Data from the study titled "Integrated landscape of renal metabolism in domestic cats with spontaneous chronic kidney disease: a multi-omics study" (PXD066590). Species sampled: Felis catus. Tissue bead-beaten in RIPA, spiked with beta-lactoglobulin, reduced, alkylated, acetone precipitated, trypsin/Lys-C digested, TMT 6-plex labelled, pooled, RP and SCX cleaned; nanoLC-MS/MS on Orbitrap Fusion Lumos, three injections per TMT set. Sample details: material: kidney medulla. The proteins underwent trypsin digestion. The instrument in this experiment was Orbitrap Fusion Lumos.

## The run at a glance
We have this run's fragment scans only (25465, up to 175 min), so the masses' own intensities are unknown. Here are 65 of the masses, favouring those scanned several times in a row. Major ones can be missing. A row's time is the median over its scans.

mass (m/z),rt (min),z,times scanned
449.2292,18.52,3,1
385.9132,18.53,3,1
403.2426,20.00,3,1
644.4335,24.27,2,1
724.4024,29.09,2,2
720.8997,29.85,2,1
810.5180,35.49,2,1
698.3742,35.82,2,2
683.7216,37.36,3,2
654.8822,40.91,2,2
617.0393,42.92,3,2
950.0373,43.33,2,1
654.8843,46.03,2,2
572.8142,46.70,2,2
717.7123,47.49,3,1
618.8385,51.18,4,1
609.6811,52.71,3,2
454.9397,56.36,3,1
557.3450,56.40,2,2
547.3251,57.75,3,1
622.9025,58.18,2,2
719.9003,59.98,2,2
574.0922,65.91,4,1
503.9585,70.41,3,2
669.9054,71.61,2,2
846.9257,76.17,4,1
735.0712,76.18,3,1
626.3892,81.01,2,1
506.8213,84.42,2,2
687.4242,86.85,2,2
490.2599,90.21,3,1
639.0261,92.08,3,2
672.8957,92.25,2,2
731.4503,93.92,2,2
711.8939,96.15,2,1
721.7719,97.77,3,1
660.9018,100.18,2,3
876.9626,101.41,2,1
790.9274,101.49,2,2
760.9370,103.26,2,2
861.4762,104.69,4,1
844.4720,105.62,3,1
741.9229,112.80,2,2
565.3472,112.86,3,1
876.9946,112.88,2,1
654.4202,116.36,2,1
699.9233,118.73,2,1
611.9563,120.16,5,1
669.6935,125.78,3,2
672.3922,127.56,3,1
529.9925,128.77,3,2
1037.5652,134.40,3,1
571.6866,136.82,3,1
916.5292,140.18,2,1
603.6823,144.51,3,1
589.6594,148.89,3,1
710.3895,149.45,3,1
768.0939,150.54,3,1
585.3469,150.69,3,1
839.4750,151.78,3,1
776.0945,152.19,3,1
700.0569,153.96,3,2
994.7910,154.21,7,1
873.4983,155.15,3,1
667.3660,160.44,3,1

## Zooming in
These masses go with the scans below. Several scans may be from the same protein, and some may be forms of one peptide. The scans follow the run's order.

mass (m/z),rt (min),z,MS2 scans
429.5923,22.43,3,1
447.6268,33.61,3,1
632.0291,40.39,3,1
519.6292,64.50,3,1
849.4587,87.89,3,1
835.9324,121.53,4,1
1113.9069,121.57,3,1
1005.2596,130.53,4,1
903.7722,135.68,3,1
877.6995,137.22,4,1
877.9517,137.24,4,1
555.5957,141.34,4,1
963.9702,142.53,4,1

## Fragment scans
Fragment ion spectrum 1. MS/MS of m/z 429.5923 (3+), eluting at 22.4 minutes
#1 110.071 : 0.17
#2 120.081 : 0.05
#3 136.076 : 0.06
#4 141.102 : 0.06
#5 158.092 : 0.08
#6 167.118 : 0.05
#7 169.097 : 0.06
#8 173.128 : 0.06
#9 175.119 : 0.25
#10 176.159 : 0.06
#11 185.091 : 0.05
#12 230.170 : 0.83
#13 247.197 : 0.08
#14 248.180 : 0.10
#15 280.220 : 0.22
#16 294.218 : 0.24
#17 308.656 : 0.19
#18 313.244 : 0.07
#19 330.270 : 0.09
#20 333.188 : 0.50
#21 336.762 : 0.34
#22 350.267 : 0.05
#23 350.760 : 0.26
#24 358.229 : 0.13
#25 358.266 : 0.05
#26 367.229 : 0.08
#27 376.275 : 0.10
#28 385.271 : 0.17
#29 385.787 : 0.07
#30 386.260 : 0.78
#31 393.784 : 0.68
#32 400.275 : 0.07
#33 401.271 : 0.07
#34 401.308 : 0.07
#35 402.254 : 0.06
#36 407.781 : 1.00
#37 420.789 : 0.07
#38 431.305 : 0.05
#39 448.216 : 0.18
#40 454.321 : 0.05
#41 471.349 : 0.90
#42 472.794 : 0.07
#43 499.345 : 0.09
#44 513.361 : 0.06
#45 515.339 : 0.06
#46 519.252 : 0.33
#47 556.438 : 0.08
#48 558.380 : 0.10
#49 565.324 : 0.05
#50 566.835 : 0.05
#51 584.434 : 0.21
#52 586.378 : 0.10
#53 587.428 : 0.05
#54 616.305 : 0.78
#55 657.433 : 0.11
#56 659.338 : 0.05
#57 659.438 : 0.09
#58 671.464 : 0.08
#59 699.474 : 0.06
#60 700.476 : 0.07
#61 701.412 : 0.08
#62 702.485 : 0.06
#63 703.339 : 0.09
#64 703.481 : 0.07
Marked peaks:
- y1, 175.12
- y3, 333.19
- y4, 448.22
- y5, 519.25
- y6, 616.31
- y6++, 308.66
- y7, 703.34
- b2, 471.35
- b3, 584.43
- b4, 671.46
- y1-NH3, 158.09
- b2-NH3, 454.32
- a3, 556.44
- internal K[+229.1629]LS, 558.38
- cleaved tag, 230.17
Candidate: LK[+229.1629]LSPADGTR - secure, 99%

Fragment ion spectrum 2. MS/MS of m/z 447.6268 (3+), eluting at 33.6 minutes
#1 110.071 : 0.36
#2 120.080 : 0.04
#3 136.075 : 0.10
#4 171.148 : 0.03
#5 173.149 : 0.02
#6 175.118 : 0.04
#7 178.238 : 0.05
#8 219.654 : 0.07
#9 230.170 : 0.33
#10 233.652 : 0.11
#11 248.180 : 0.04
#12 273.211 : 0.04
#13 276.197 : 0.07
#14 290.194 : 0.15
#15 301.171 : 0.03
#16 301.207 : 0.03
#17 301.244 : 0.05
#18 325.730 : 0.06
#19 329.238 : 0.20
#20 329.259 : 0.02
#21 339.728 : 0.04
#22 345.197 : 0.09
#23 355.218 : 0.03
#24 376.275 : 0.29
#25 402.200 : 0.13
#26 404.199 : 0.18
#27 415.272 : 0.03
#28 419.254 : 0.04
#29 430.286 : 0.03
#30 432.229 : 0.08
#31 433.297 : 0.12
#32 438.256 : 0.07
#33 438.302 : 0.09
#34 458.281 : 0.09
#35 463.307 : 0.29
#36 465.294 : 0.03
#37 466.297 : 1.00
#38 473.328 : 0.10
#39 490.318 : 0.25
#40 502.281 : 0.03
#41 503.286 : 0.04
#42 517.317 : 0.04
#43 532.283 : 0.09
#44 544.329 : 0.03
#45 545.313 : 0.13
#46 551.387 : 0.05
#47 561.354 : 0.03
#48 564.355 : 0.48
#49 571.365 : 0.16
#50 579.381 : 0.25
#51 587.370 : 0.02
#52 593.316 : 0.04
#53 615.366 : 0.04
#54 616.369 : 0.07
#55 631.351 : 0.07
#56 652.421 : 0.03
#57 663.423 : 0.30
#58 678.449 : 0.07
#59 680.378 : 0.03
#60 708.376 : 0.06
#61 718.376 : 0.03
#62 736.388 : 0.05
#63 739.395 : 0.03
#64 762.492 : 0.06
Marked peaks:
- y1, 376.28
- y2, 463.31
- y3, 564.36
- y4, 663.42
- y5, 762.49
- b1, 329.24
- b2, 466.30
- b2++, 233.65
- b3, 579.38
- b3++, 290.19
- b4, 678.45
- b4++, 339.73
- a1, 301.24
- a2, 438.30
- a3, 551.39
- immonium H, 110.07
- cleaved tag, 230.17
Candidate: [+229.1629]-VHIVVTSK[+229.1629] - secure, 99%

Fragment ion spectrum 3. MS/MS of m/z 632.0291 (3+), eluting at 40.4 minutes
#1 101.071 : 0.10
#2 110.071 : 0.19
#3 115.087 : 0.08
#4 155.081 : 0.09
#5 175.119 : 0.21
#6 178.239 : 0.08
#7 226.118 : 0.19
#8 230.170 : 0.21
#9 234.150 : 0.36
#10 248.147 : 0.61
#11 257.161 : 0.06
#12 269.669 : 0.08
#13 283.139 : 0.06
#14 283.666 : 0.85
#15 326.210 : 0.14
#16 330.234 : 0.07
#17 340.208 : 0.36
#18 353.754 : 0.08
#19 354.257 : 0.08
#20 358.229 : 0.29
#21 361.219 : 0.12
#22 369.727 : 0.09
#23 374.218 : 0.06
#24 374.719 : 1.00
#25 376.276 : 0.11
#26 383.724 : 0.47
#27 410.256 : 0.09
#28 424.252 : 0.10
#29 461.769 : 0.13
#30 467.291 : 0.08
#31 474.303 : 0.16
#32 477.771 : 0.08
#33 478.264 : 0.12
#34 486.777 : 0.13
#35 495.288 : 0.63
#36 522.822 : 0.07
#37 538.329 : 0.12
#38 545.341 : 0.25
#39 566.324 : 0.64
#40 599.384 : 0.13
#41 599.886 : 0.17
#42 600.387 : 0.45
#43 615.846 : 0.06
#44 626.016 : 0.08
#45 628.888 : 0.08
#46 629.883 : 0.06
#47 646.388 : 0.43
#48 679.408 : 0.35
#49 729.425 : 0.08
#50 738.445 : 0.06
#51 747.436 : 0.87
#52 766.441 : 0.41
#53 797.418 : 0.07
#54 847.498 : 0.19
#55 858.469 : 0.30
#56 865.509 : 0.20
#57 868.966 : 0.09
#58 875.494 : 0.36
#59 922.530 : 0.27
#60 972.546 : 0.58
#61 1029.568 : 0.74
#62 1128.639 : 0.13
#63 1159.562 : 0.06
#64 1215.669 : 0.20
Marked peaks:
- y1, 175.12
- y3, 361.22
- y4, 474.30
- y5, 545.34
- y6, 646.39
- y7, 747.44
- y7++, 374.22
- y8, 875.49
- y9, 972.55
- y9++, 486.78
- y10, 1029.57
- y11, 1128.64
- y12, 1215.67
- b1, 358.23
- b2, 495.29
- b2++, 248.15
- b3, 566.32
- b3++, 283.67
- b4, 679.41
- b4++, 340.21
- b5, 766.44
- b5++, 383.72
- b6, 865.51
- b7, 922.53
- b7++, 461.77
- y2-NH3, 257.16
- y7-H2O, 729.43
- y8-NH3, 858.47
- y9-H2O++, 477.77
- b2-NH3, 478.26
- b5-H2O++, 374.72
- b6-H2O, 847.50
- b6-H2O++, 424.25
- b10-H2O++, 615.85
- a1, 330.23
- a2, 467.29
- a3, 538.33
- a5, 738.45
- internal GP, 155.08
- internal PQ, 226.12
- internal GPQ, 283.14
- immonium Q, 101.07
- immonium H, 110.07
- cleaved tag, 230.17
Candidate: [+229.1629]-QHALSVGPQTTALSVR - secure, 99%

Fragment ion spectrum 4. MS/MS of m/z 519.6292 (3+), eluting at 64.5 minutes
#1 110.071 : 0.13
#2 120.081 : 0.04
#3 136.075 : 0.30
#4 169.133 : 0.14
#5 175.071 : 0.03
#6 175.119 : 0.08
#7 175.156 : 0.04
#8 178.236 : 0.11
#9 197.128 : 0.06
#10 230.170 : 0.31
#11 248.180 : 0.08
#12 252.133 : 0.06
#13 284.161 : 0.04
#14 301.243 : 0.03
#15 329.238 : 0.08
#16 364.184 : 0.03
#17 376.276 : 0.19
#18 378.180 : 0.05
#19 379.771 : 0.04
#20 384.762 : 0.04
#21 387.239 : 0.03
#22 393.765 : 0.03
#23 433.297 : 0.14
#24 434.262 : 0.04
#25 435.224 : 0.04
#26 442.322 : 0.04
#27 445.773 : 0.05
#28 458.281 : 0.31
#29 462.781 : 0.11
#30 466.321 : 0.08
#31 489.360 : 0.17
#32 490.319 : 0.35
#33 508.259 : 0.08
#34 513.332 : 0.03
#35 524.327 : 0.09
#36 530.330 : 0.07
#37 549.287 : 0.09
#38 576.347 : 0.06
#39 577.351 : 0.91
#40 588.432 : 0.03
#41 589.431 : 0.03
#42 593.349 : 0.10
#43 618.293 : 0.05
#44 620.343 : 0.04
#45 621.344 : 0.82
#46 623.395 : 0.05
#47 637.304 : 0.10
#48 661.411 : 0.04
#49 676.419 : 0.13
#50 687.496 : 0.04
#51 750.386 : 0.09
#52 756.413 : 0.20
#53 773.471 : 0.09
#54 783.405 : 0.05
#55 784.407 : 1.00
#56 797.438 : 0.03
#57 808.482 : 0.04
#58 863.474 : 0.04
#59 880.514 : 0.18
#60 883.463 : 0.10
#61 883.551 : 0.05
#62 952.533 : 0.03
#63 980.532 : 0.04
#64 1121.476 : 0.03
Marked peaks:
- y1, 376.28
- y2, 433.30
- y3, 490.32
- y4, 577.35
- y5, 676.42
- y6, 773.47
- y6++, 387.24
- b1, 329.24
- b2, 458.28
- b3, 621.34
- b4, 784.41
- b6, 980.53
- a1, 301.24
- a3, 593.35
- a4, 756.41
- a6, 952.53
- internal PV-CO, 169.13
- internal PV, 197.13
- internal PVS, 284.16
- immonium Y, 136.08
- cleaved tag, 230.17
Candidate: [+229.1629]-VEYYPVSGGK[+229.1629] - secure, 99%

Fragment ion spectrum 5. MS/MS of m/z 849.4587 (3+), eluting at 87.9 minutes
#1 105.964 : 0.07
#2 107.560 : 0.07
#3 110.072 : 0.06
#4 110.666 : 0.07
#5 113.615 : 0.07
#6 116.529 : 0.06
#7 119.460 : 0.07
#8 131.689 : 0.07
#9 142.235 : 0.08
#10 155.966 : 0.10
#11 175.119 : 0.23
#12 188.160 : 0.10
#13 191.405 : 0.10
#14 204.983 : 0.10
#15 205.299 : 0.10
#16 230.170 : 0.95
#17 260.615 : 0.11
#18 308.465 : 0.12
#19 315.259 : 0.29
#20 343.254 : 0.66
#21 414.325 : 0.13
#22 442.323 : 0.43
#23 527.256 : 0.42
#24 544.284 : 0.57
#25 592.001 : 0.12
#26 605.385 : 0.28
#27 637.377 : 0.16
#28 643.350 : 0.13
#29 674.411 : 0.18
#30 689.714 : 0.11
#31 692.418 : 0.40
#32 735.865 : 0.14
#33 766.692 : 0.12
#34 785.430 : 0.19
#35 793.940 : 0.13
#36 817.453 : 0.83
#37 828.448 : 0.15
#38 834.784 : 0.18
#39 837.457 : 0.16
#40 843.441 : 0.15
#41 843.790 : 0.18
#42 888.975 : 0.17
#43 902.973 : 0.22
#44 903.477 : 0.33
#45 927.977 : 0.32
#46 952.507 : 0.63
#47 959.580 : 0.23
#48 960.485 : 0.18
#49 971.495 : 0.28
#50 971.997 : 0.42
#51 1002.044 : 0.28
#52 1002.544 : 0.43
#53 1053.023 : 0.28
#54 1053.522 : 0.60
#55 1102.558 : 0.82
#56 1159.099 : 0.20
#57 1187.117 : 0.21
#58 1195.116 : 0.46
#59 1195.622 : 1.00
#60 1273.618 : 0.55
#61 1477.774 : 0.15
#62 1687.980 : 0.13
Marked peaks:
- y1, 175.12
- y5, 544.28
- y6, 643.35
- y9, 960.49
- y12, 1273.62
- y18++, 927.98
- y19++, 971.50
- y20++, 1053.02
- y21++, 1102.56
- b1, 343.25
- b2, 442.32
- b3, 605.39
- b4, 692.42
- b7, 959.58
- b10++, 637.38
- b13++, 793.94
- b14++, 837.46
- b15++, 902.97
- b16++, 952.51
- b17++, 1002.04
- y5-NH3, 527.26
- b4-H2O, 674.41
- b13-NH3++, 785.43
- b14-H2O++, 828.45
- a1, 315.26
- a2, 414.33
- cleaved tag, 230.17
- b15++ isotope, 903.48
- y19++ isotope, 972.00
- b17++ isotope, 1002.54
- y20++ isotope, 1053.52
Candidate: [+229.1629]-IVYSPVAGTRPSESMVVPGNTR - secure, 99%

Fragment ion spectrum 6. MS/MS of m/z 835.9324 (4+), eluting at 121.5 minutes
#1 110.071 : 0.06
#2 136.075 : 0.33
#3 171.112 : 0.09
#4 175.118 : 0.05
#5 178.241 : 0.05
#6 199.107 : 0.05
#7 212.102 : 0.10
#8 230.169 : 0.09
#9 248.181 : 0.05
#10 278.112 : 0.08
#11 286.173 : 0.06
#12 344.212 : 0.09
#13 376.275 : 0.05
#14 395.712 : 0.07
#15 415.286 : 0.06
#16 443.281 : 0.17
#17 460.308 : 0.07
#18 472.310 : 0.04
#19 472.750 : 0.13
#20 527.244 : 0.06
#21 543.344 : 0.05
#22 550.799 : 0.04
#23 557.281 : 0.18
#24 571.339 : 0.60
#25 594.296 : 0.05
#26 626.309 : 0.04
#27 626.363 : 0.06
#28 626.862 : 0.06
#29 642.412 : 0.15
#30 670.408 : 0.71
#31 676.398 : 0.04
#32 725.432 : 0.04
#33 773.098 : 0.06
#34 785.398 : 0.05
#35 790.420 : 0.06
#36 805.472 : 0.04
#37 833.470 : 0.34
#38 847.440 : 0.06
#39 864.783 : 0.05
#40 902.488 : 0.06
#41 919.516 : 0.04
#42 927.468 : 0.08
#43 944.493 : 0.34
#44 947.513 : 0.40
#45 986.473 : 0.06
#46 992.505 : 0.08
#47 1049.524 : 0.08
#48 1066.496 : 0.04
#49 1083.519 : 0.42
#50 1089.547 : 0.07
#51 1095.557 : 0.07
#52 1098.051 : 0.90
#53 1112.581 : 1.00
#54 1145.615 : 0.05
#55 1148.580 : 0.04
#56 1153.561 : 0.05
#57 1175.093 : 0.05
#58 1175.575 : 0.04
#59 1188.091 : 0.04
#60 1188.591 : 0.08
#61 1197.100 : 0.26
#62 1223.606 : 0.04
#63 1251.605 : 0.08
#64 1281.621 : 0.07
Marked peaks:
- y1, 175.12
- y4, 594.30
- y6, 790.42
- y6++, 395.71
- y7, 847.44
- y8, 944.49
- y8++, 472.75
- y10, 1112.58
- y13++, 785.40
- y17++, 992.51
- y18++, 1049.52
- y19++, 1098.05
- y20++, 1148.58
- y21++, 1197.10
- b1, 344.21
- b2, 443.28
- b3, 571.34
- b4, 670.41
- b5, 833.47
- b6, 947.51
- b8, 1145.62
- y8-NH3, 927.47
- y10-NH3, 1095.56
- y19-NH3++, 1089.55
- y21-H2O++, 1188.09
- y21-NH3++, 1188.59
- a2, 415.29
- a3, 543.34
- a4, 642.41
- a5, 805.47
- a6, 919.52
- internal PT-CO, 171.11
- internal PT, 199.11
- internal NP, 212.10
- internal YN, 278.11
- internal PNSLD, 527.24
- internal DVRW, 557.28
- internal PNSLDV, 626.31
- immonium Y, 136.08
- cleaved tag, 230.17
Candidate: [+229.1629]-NVQVYNPTPNSLDVRWDPAPGPVQQYR as its M+1 isotope - secure, 99%

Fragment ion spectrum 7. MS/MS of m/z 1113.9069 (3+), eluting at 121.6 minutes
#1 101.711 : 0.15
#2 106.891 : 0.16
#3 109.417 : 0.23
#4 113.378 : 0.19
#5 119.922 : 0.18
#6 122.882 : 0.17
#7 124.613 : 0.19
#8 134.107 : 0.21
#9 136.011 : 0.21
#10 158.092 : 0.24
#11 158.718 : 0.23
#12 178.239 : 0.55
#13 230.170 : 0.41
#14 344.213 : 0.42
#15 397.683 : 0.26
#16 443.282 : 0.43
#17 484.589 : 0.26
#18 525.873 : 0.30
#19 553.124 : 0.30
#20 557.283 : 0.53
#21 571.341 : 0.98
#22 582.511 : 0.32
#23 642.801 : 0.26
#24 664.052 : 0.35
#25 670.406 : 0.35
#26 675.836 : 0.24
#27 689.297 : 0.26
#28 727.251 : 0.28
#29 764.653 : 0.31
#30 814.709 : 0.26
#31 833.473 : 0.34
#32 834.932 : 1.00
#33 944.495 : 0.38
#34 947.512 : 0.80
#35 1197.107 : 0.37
Marked peaks:
- y8, 944.50
- y14++, 834.93
- y21++, 1197.11
- b1, 344.21
- b2, 443.28
- b3, 571.34
- b4, 670.41
- b5, 833.47
- b6, 947.51
- y1-NH3, 158.09
- internal DVRW, 557.28
- cleaved tag, 230.17
Candidate: [+229.1629]-NVQVYNPTPNSLDVRWDPAPGPVQQYR - probable, 90%

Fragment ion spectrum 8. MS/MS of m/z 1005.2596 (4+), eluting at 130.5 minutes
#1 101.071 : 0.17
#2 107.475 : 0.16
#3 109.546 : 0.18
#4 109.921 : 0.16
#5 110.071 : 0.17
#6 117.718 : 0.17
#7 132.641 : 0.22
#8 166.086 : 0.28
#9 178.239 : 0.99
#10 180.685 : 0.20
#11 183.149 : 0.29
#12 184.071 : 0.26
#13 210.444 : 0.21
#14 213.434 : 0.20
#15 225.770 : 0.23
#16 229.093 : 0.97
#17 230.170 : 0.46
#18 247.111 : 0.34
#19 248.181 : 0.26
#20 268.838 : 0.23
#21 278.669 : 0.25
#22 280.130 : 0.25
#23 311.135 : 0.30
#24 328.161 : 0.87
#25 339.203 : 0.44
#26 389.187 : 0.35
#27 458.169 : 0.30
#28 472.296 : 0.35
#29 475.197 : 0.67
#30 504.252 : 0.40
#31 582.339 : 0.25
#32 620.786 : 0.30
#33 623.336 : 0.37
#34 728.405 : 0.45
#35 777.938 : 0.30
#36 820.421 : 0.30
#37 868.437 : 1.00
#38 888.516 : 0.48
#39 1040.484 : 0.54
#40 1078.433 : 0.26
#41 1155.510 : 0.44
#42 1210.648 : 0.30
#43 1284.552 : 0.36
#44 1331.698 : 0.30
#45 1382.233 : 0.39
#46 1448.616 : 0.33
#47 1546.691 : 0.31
Marked peaks:
- y5, 504.25
- y9, 868.44
- y11, 1040.48
- y12, 1155.51
- y13, 1284.55
- y15, 1546.69
- b2, 229.09
- b3, 328.16
- b4, 475.20
- b3-NH3, 311.14
- b4-NH3, 458.17
- internal LQP, 339.20
- internal M[+15.9949]LQ, 389.19
- immonium Q, 101.07
- immonium H, 110.07
- cleaved tag, 230.17
Candidate: NNVM[+15.9949]LQPLQSDTPYK[+229.1629]ITVIAVYEDGDGGHLTGNGR - probable, 90%

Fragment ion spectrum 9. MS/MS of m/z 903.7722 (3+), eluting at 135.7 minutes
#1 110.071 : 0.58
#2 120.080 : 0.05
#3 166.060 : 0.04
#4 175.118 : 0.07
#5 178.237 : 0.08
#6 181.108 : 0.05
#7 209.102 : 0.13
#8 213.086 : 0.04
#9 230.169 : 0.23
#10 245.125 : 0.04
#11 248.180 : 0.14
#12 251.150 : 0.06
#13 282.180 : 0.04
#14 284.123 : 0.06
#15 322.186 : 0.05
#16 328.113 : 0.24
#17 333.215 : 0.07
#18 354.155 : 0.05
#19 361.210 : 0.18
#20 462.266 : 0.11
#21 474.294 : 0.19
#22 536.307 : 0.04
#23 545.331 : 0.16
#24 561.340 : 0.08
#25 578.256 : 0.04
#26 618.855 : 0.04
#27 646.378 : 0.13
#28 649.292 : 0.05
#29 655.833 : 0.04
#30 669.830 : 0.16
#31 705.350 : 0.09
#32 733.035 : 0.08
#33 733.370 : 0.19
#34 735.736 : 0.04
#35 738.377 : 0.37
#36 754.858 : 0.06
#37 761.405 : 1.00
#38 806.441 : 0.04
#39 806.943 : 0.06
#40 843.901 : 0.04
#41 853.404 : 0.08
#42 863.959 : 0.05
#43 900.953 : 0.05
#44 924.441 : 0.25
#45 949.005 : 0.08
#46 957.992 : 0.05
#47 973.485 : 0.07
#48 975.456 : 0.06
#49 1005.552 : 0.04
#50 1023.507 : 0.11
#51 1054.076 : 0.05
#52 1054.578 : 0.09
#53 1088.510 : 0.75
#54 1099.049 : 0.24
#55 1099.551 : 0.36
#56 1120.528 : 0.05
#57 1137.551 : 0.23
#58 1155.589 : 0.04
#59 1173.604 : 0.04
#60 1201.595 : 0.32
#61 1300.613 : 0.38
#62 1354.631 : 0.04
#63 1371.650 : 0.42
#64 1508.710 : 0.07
Marked peaks:
- y1, 175.12
- y4, 462.27
- y6, 738.38
- y7, 853.40
- y8, 924.44
- y9, 1023.51
- y10, 1137.55
- y11, 1300.61
- y12, 1371.65
- y13, 1508.71
- y13++, 754.86
- b1, 361.21
- b2, 474.29
- b3, 545.33
- b4, 646.38
- b5, 761.41
- b7, 973.49
- b8, 1088.51
- b9, 1201.60
- b10++, 669.83
- b11++, 705.35
- b13++, 843.90
- y2-NH3, 245.13
- y10-NH3, 1120.53
- y12-NH3, 1354.63
- a1, 333.22
- a9, 1173.60
- internal HA-CO, 181.11
- internal HA, 209.10
- internal DP, 213.09
- internal IH, 251.15
- internal IHA, 322.19
- internal DPD, 328.11
- internal PDDIH, 578.26
- internal PDDIHA, 649.29
- immonium H, 110.07
- immonium F, 120.08
- cleaved tag, 230.17
Candidate: [+229.1629]-MIATDPDDIHAYNVADFESLSR - secure, 99%

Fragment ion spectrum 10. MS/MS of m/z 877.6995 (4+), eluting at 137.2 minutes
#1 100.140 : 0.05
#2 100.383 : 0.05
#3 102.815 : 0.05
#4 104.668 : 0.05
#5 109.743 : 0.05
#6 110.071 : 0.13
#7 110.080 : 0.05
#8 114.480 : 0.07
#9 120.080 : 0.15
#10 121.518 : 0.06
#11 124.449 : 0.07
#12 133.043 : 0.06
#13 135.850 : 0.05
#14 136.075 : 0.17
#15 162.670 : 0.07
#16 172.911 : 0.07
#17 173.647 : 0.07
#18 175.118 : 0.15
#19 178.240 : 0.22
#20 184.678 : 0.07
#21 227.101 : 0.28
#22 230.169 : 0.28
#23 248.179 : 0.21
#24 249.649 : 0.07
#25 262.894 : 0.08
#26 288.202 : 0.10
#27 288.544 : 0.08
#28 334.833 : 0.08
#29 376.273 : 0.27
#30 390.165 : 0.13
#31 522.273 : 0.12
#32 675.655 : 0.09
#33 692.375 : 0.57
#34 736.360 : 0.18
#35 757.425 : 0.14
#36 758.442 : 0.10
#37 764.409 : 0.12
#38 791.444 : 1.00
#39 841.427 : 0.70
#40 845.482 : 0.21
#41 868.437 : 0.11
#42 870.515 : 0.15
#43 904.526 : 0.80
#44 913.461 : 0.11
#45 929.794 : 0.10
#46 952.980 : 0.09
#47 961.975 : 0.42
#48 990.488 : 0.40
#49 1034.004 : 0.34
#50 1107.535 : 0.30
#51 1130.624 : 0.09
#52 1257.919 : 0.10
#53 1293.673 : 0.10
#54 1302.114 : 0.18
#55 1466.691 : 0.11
Marked peaks:
- y1, 175.12
- y14++, 736.36
- y16++, 841.43
- y18++, 913.46
- y19++, 961.98
- y20++, 990.49
- y21++, 1034.00
- y22++, 1107.54
- y25++, 1302.11
- b2, 522.27
- b4, 692.38
- b5, 791.44
- b6, 904.53
- b8, 1130.62
- b9, 1293.67
- y19-H2O++, 952.98
- internal PE, 227.10
- internal PEY, 390.17
- immonium F, 120.08
- immonium Y, 136.08
- cleaved tag, 230.17
Candidate: [+229.1629]-YEVAVIPEYFSGPGSPLTGNAATEEVRGNPR as its M+1 isotope - probable, 90%

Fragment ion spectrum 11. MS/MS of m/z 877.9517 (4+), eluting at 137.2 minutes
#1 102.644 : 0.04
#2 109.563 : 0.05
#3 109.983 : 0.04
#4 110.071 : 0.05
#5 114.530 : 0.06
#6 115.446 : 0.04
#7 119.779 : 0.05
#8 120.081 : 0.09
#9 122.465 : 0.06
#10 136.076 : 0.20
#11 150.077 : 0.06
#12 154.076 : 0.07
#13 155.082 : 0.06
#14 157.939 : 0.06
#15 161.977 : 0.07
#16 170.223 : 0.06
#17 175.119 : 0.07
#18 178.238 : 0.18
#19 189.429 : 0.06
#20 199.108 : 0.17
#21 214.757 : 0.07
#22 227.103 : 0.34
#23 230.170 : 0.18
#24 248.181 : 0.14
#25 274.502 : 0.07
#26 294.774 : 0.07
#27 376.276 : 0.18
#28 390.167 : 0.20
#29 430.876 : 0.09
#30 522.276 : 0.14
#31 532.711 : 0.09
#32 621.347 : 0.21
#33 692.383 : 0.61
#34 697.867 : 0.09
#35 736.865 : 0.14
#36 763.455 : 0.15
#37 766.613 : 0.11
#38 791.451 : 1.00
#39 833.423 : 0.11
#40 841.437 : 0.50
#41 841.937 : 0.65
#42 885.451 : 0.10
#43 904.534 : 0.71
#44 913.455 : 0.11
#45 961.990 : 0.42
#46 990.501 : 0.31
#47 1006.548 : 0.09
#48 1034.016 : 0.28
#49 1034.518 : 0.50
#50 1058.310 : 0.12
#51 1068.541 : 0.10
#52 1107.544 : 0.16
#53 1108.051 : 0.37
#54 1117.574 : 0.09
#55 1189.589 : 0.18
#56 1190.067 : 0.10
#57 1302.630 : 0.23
Marked peaks:
- y1, 175.12
- y16++, 841.44
- y18++, 913.46
- y19++, 961.99
- y20++, 990.50
- y21++, 1034.02
- y22++, 1107.54
- b2, 522.28
- b3, 621.35
- b4, 692.38
- b5, 791.45
- b6, 904.53
- a5, 763.46
- internal GP, 155.08
- internal PE-CO, 199.11
- internal PE, 227.10
- internal PEY, 390.17
- immonium F, 120.08
- immonium Y, 136.08
- cleaved tag, 230.17
- y16++ isotope, 841.94
- y21++ isotope, 1034.52
- y22++ isotope, 1108.05
Candidate: [+229.1629]-YEVAVIPEYFSGPGSPLTGNAATEEVRGNPR as its M+2 isotope - probable, 90%

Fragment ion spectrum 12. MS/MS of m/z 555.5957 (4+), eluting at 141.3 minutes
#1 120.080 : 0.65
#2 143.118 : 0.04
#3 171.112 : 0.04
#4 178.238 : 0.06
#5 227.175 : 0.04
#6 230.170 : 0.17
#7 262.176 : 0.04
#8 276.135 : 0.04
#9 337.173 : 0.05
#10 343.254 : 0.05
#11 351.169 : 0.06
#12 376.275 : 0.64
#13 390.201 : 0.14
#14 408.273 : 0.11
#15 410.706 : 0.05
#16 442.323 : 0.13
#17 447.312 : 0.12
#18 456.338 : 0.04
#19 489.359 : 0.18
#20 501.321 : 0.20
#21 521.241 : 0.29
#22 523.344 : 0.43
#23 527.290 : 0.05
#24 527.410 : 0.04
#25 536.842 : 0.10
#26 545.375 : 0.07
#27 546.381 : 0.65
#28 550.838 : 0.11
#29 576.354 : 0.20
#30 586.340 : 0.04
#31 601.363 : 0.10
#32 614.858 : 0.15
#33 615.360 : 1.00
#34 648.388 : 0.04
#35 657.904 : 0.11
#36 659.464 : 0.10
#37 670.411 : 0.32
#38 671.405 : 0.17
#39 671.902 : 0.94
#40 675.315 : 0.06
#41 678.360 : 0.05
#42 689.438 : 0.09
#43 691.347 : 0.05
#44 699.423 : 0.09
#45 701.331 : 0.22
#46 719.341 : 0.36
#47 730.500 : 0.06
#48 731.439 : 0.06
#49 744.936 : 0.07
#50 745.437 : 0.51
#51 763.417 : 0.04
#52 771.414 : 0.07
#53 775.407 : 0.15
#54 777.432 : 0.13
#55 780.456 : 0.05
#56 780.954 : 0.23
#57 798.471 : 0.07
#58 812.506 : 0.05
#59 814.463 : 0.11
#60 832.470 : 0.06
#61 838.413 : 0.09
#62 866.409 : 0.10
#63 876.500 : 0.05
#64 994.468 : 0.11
Marked peaks:
- y1, 376.28
- y2, 489.36
- y3, 546.38
- y4, 659.46
- y5, 730.50
- b1, 343.25
- b3++, 408.27
- b6++, 550.84
- b7++, 615.36
- b8++, 671.90
- b9++, 745.44
- b10++, 780.95
- internal IG-CO, 143.12
- internal IG, 171.11
- internal ELF, 390.20
- immonium F, 120.08
- cleaved tag, 230.17
Candidate: [+229.1629]-LK[+229.1629]DEGVELFAIGIK[+229.1629] - secure, 99%

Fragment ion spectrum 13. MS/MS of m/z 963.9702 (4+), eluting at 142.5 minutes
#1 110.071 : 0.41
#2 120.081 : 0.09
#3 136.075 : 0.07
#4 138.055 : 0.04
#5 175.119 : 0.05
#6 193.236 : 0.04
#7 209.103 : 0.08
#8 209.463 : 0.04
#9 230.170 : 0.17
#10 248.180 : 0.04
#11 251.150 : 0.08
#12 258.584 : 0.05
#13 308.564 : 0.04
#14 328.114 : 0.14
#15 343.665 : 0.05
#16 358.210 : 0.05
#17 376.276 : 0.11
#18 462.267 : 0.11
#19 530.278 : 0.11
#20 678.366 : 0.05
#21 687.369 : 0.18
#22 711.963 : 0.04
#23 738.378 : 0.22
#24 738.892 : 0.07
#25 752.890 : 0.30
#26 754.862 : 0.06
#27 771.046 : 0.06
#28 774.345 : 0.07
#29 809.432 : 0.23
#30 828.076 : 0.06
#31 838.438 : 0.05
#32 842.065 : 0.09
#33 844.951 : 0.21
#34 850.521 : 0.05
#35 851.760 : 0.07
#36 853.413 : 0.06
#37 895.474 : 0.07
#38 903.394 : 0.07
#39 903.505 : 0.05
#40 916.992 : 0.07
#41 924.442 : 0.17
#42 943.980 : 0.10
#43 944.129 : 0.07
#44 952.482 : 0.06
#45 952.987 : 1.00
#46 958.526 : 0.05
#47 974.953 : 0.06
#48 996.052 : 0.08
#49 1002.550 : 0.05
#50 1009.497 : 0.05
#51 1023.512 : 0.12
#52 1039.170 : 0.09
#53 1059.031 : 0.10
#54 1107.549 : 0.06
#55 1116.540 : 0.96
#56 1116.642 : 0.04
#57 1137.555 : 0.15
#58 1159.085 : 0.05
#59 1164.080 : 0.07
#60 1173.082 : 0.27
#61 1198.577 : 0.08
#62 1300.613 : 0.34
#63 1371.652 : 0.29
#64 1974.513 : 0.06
Against scan 9, the neutral mass is about 1143.56 Da heavier. The peaks in common include that scan's y6, y7, y8, y9, y10, y11, y12 and y13++.
Marked peaks:
- y1, 175.12
- y4, 462.27
- y6, 738.38
- y7, 853.41
- y8, 924.44
- y9, 1023.51
- y10, 1137.56
- y11, 1300.61
- y12, 1371.65
- y13++, 754.86
- y17++, 974.95
- b3, 530.28
- b5, 774.35
- b6, 903.39
- b8++, 687.37
- b9++, 752.89
- b10++, 809.43
- b11++, 844.95
- b12++, 895.47
- b13++, 952.99
- b15++, 1059.03
- b16++, 1116.54
- b17++, 1173.08
- b18+++, 828.08
- b19+++, 851.76
- b21+++, 944.13
- b24+++, 1039.17
- y3-NH3, 358.21
- b8-H2O++, 678.37
- b13-H2O++, 943.98
- b17-H2O++, 1164.08
- internal HA, 209.10
- internal IH, 251.15
- internal DPD, 328.11
- immonium H, 110.07
- immonium F, 120.08
- immonium Y, 136.08
- cleaved tag, 230.17
Candidate: [+229.1629]-NADEDELK[+229.1629]MIATDPDDIHAYNVADFESLSR - secure, 99%

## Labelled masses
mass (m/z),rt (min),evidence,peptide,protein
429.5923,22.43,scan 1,LK[+229.1629]LSPADGTR,COL12A1
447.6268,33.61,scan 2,[+229.1629]-VHIVVTSK[+229.1629],COL12A1
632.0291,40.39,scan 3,[+229.1629]-QHALSVGPQTTALSVR,COL12A1
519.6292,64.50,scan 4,[+229.1629]-VEYYPVSGGK[+229.1629],COL12A1
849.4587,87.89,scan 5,[+229.1629]-IVYSPVAGTRPSESMVVPGNTR,COL12A1
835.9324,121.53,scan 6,[+229.1629]-NVQVYNPTPNSLDVRWDPAPGPVQQYR as its M+1 isotope,COL12A1
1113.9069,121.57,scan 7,[+229.1629]-NVQVYNPTPNSLDVRWDPAPGPVQQYR,COL12A1
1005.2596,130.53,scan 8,NNVM[+15.9949]LQPLQSDTPYK[+229.1629]ITVIAVYEDGDGGHLTGNGR,COL12A1
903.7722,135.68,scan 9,[+229.1629]-MIATDPDDIHAYNVADFESLSR,COL12A1
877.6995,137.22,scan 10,[+229.1629]-YEVAVIPEYFSGPGSPLTGNAATEEVRGNPR as its M+1 isotope,COL12A1
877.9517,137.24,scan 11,[+229.1629]-YEVAVIPEYFSGPGSPLTGNAATEEVRGNPR as its M+2 isotope,COL12A1
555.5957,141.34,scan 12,[+229.1629]-LK[+229.1629]DEGVELFAIGIK[+229.1629],COL12A1
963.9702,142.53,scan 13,[+229.1629]-NADEDELK[+229.1629]MIATDPDDIHAYNVADFESLSR,COL12A1

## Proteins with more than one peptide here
- Scans 1, 2, 3, 4, 5, 6, 7, 8, 9, 10, 11, 12 and 13: 11 peptides of Collagen type XII alpha 1 chain (COL12A1, A0ABI7XGY5). These scans cover residues 377-392, 788-818, 1323-1366, 1417-1426, 1938-1986, 2077-2111, 2234-2243 and 2650-2657 of its 3062 residues.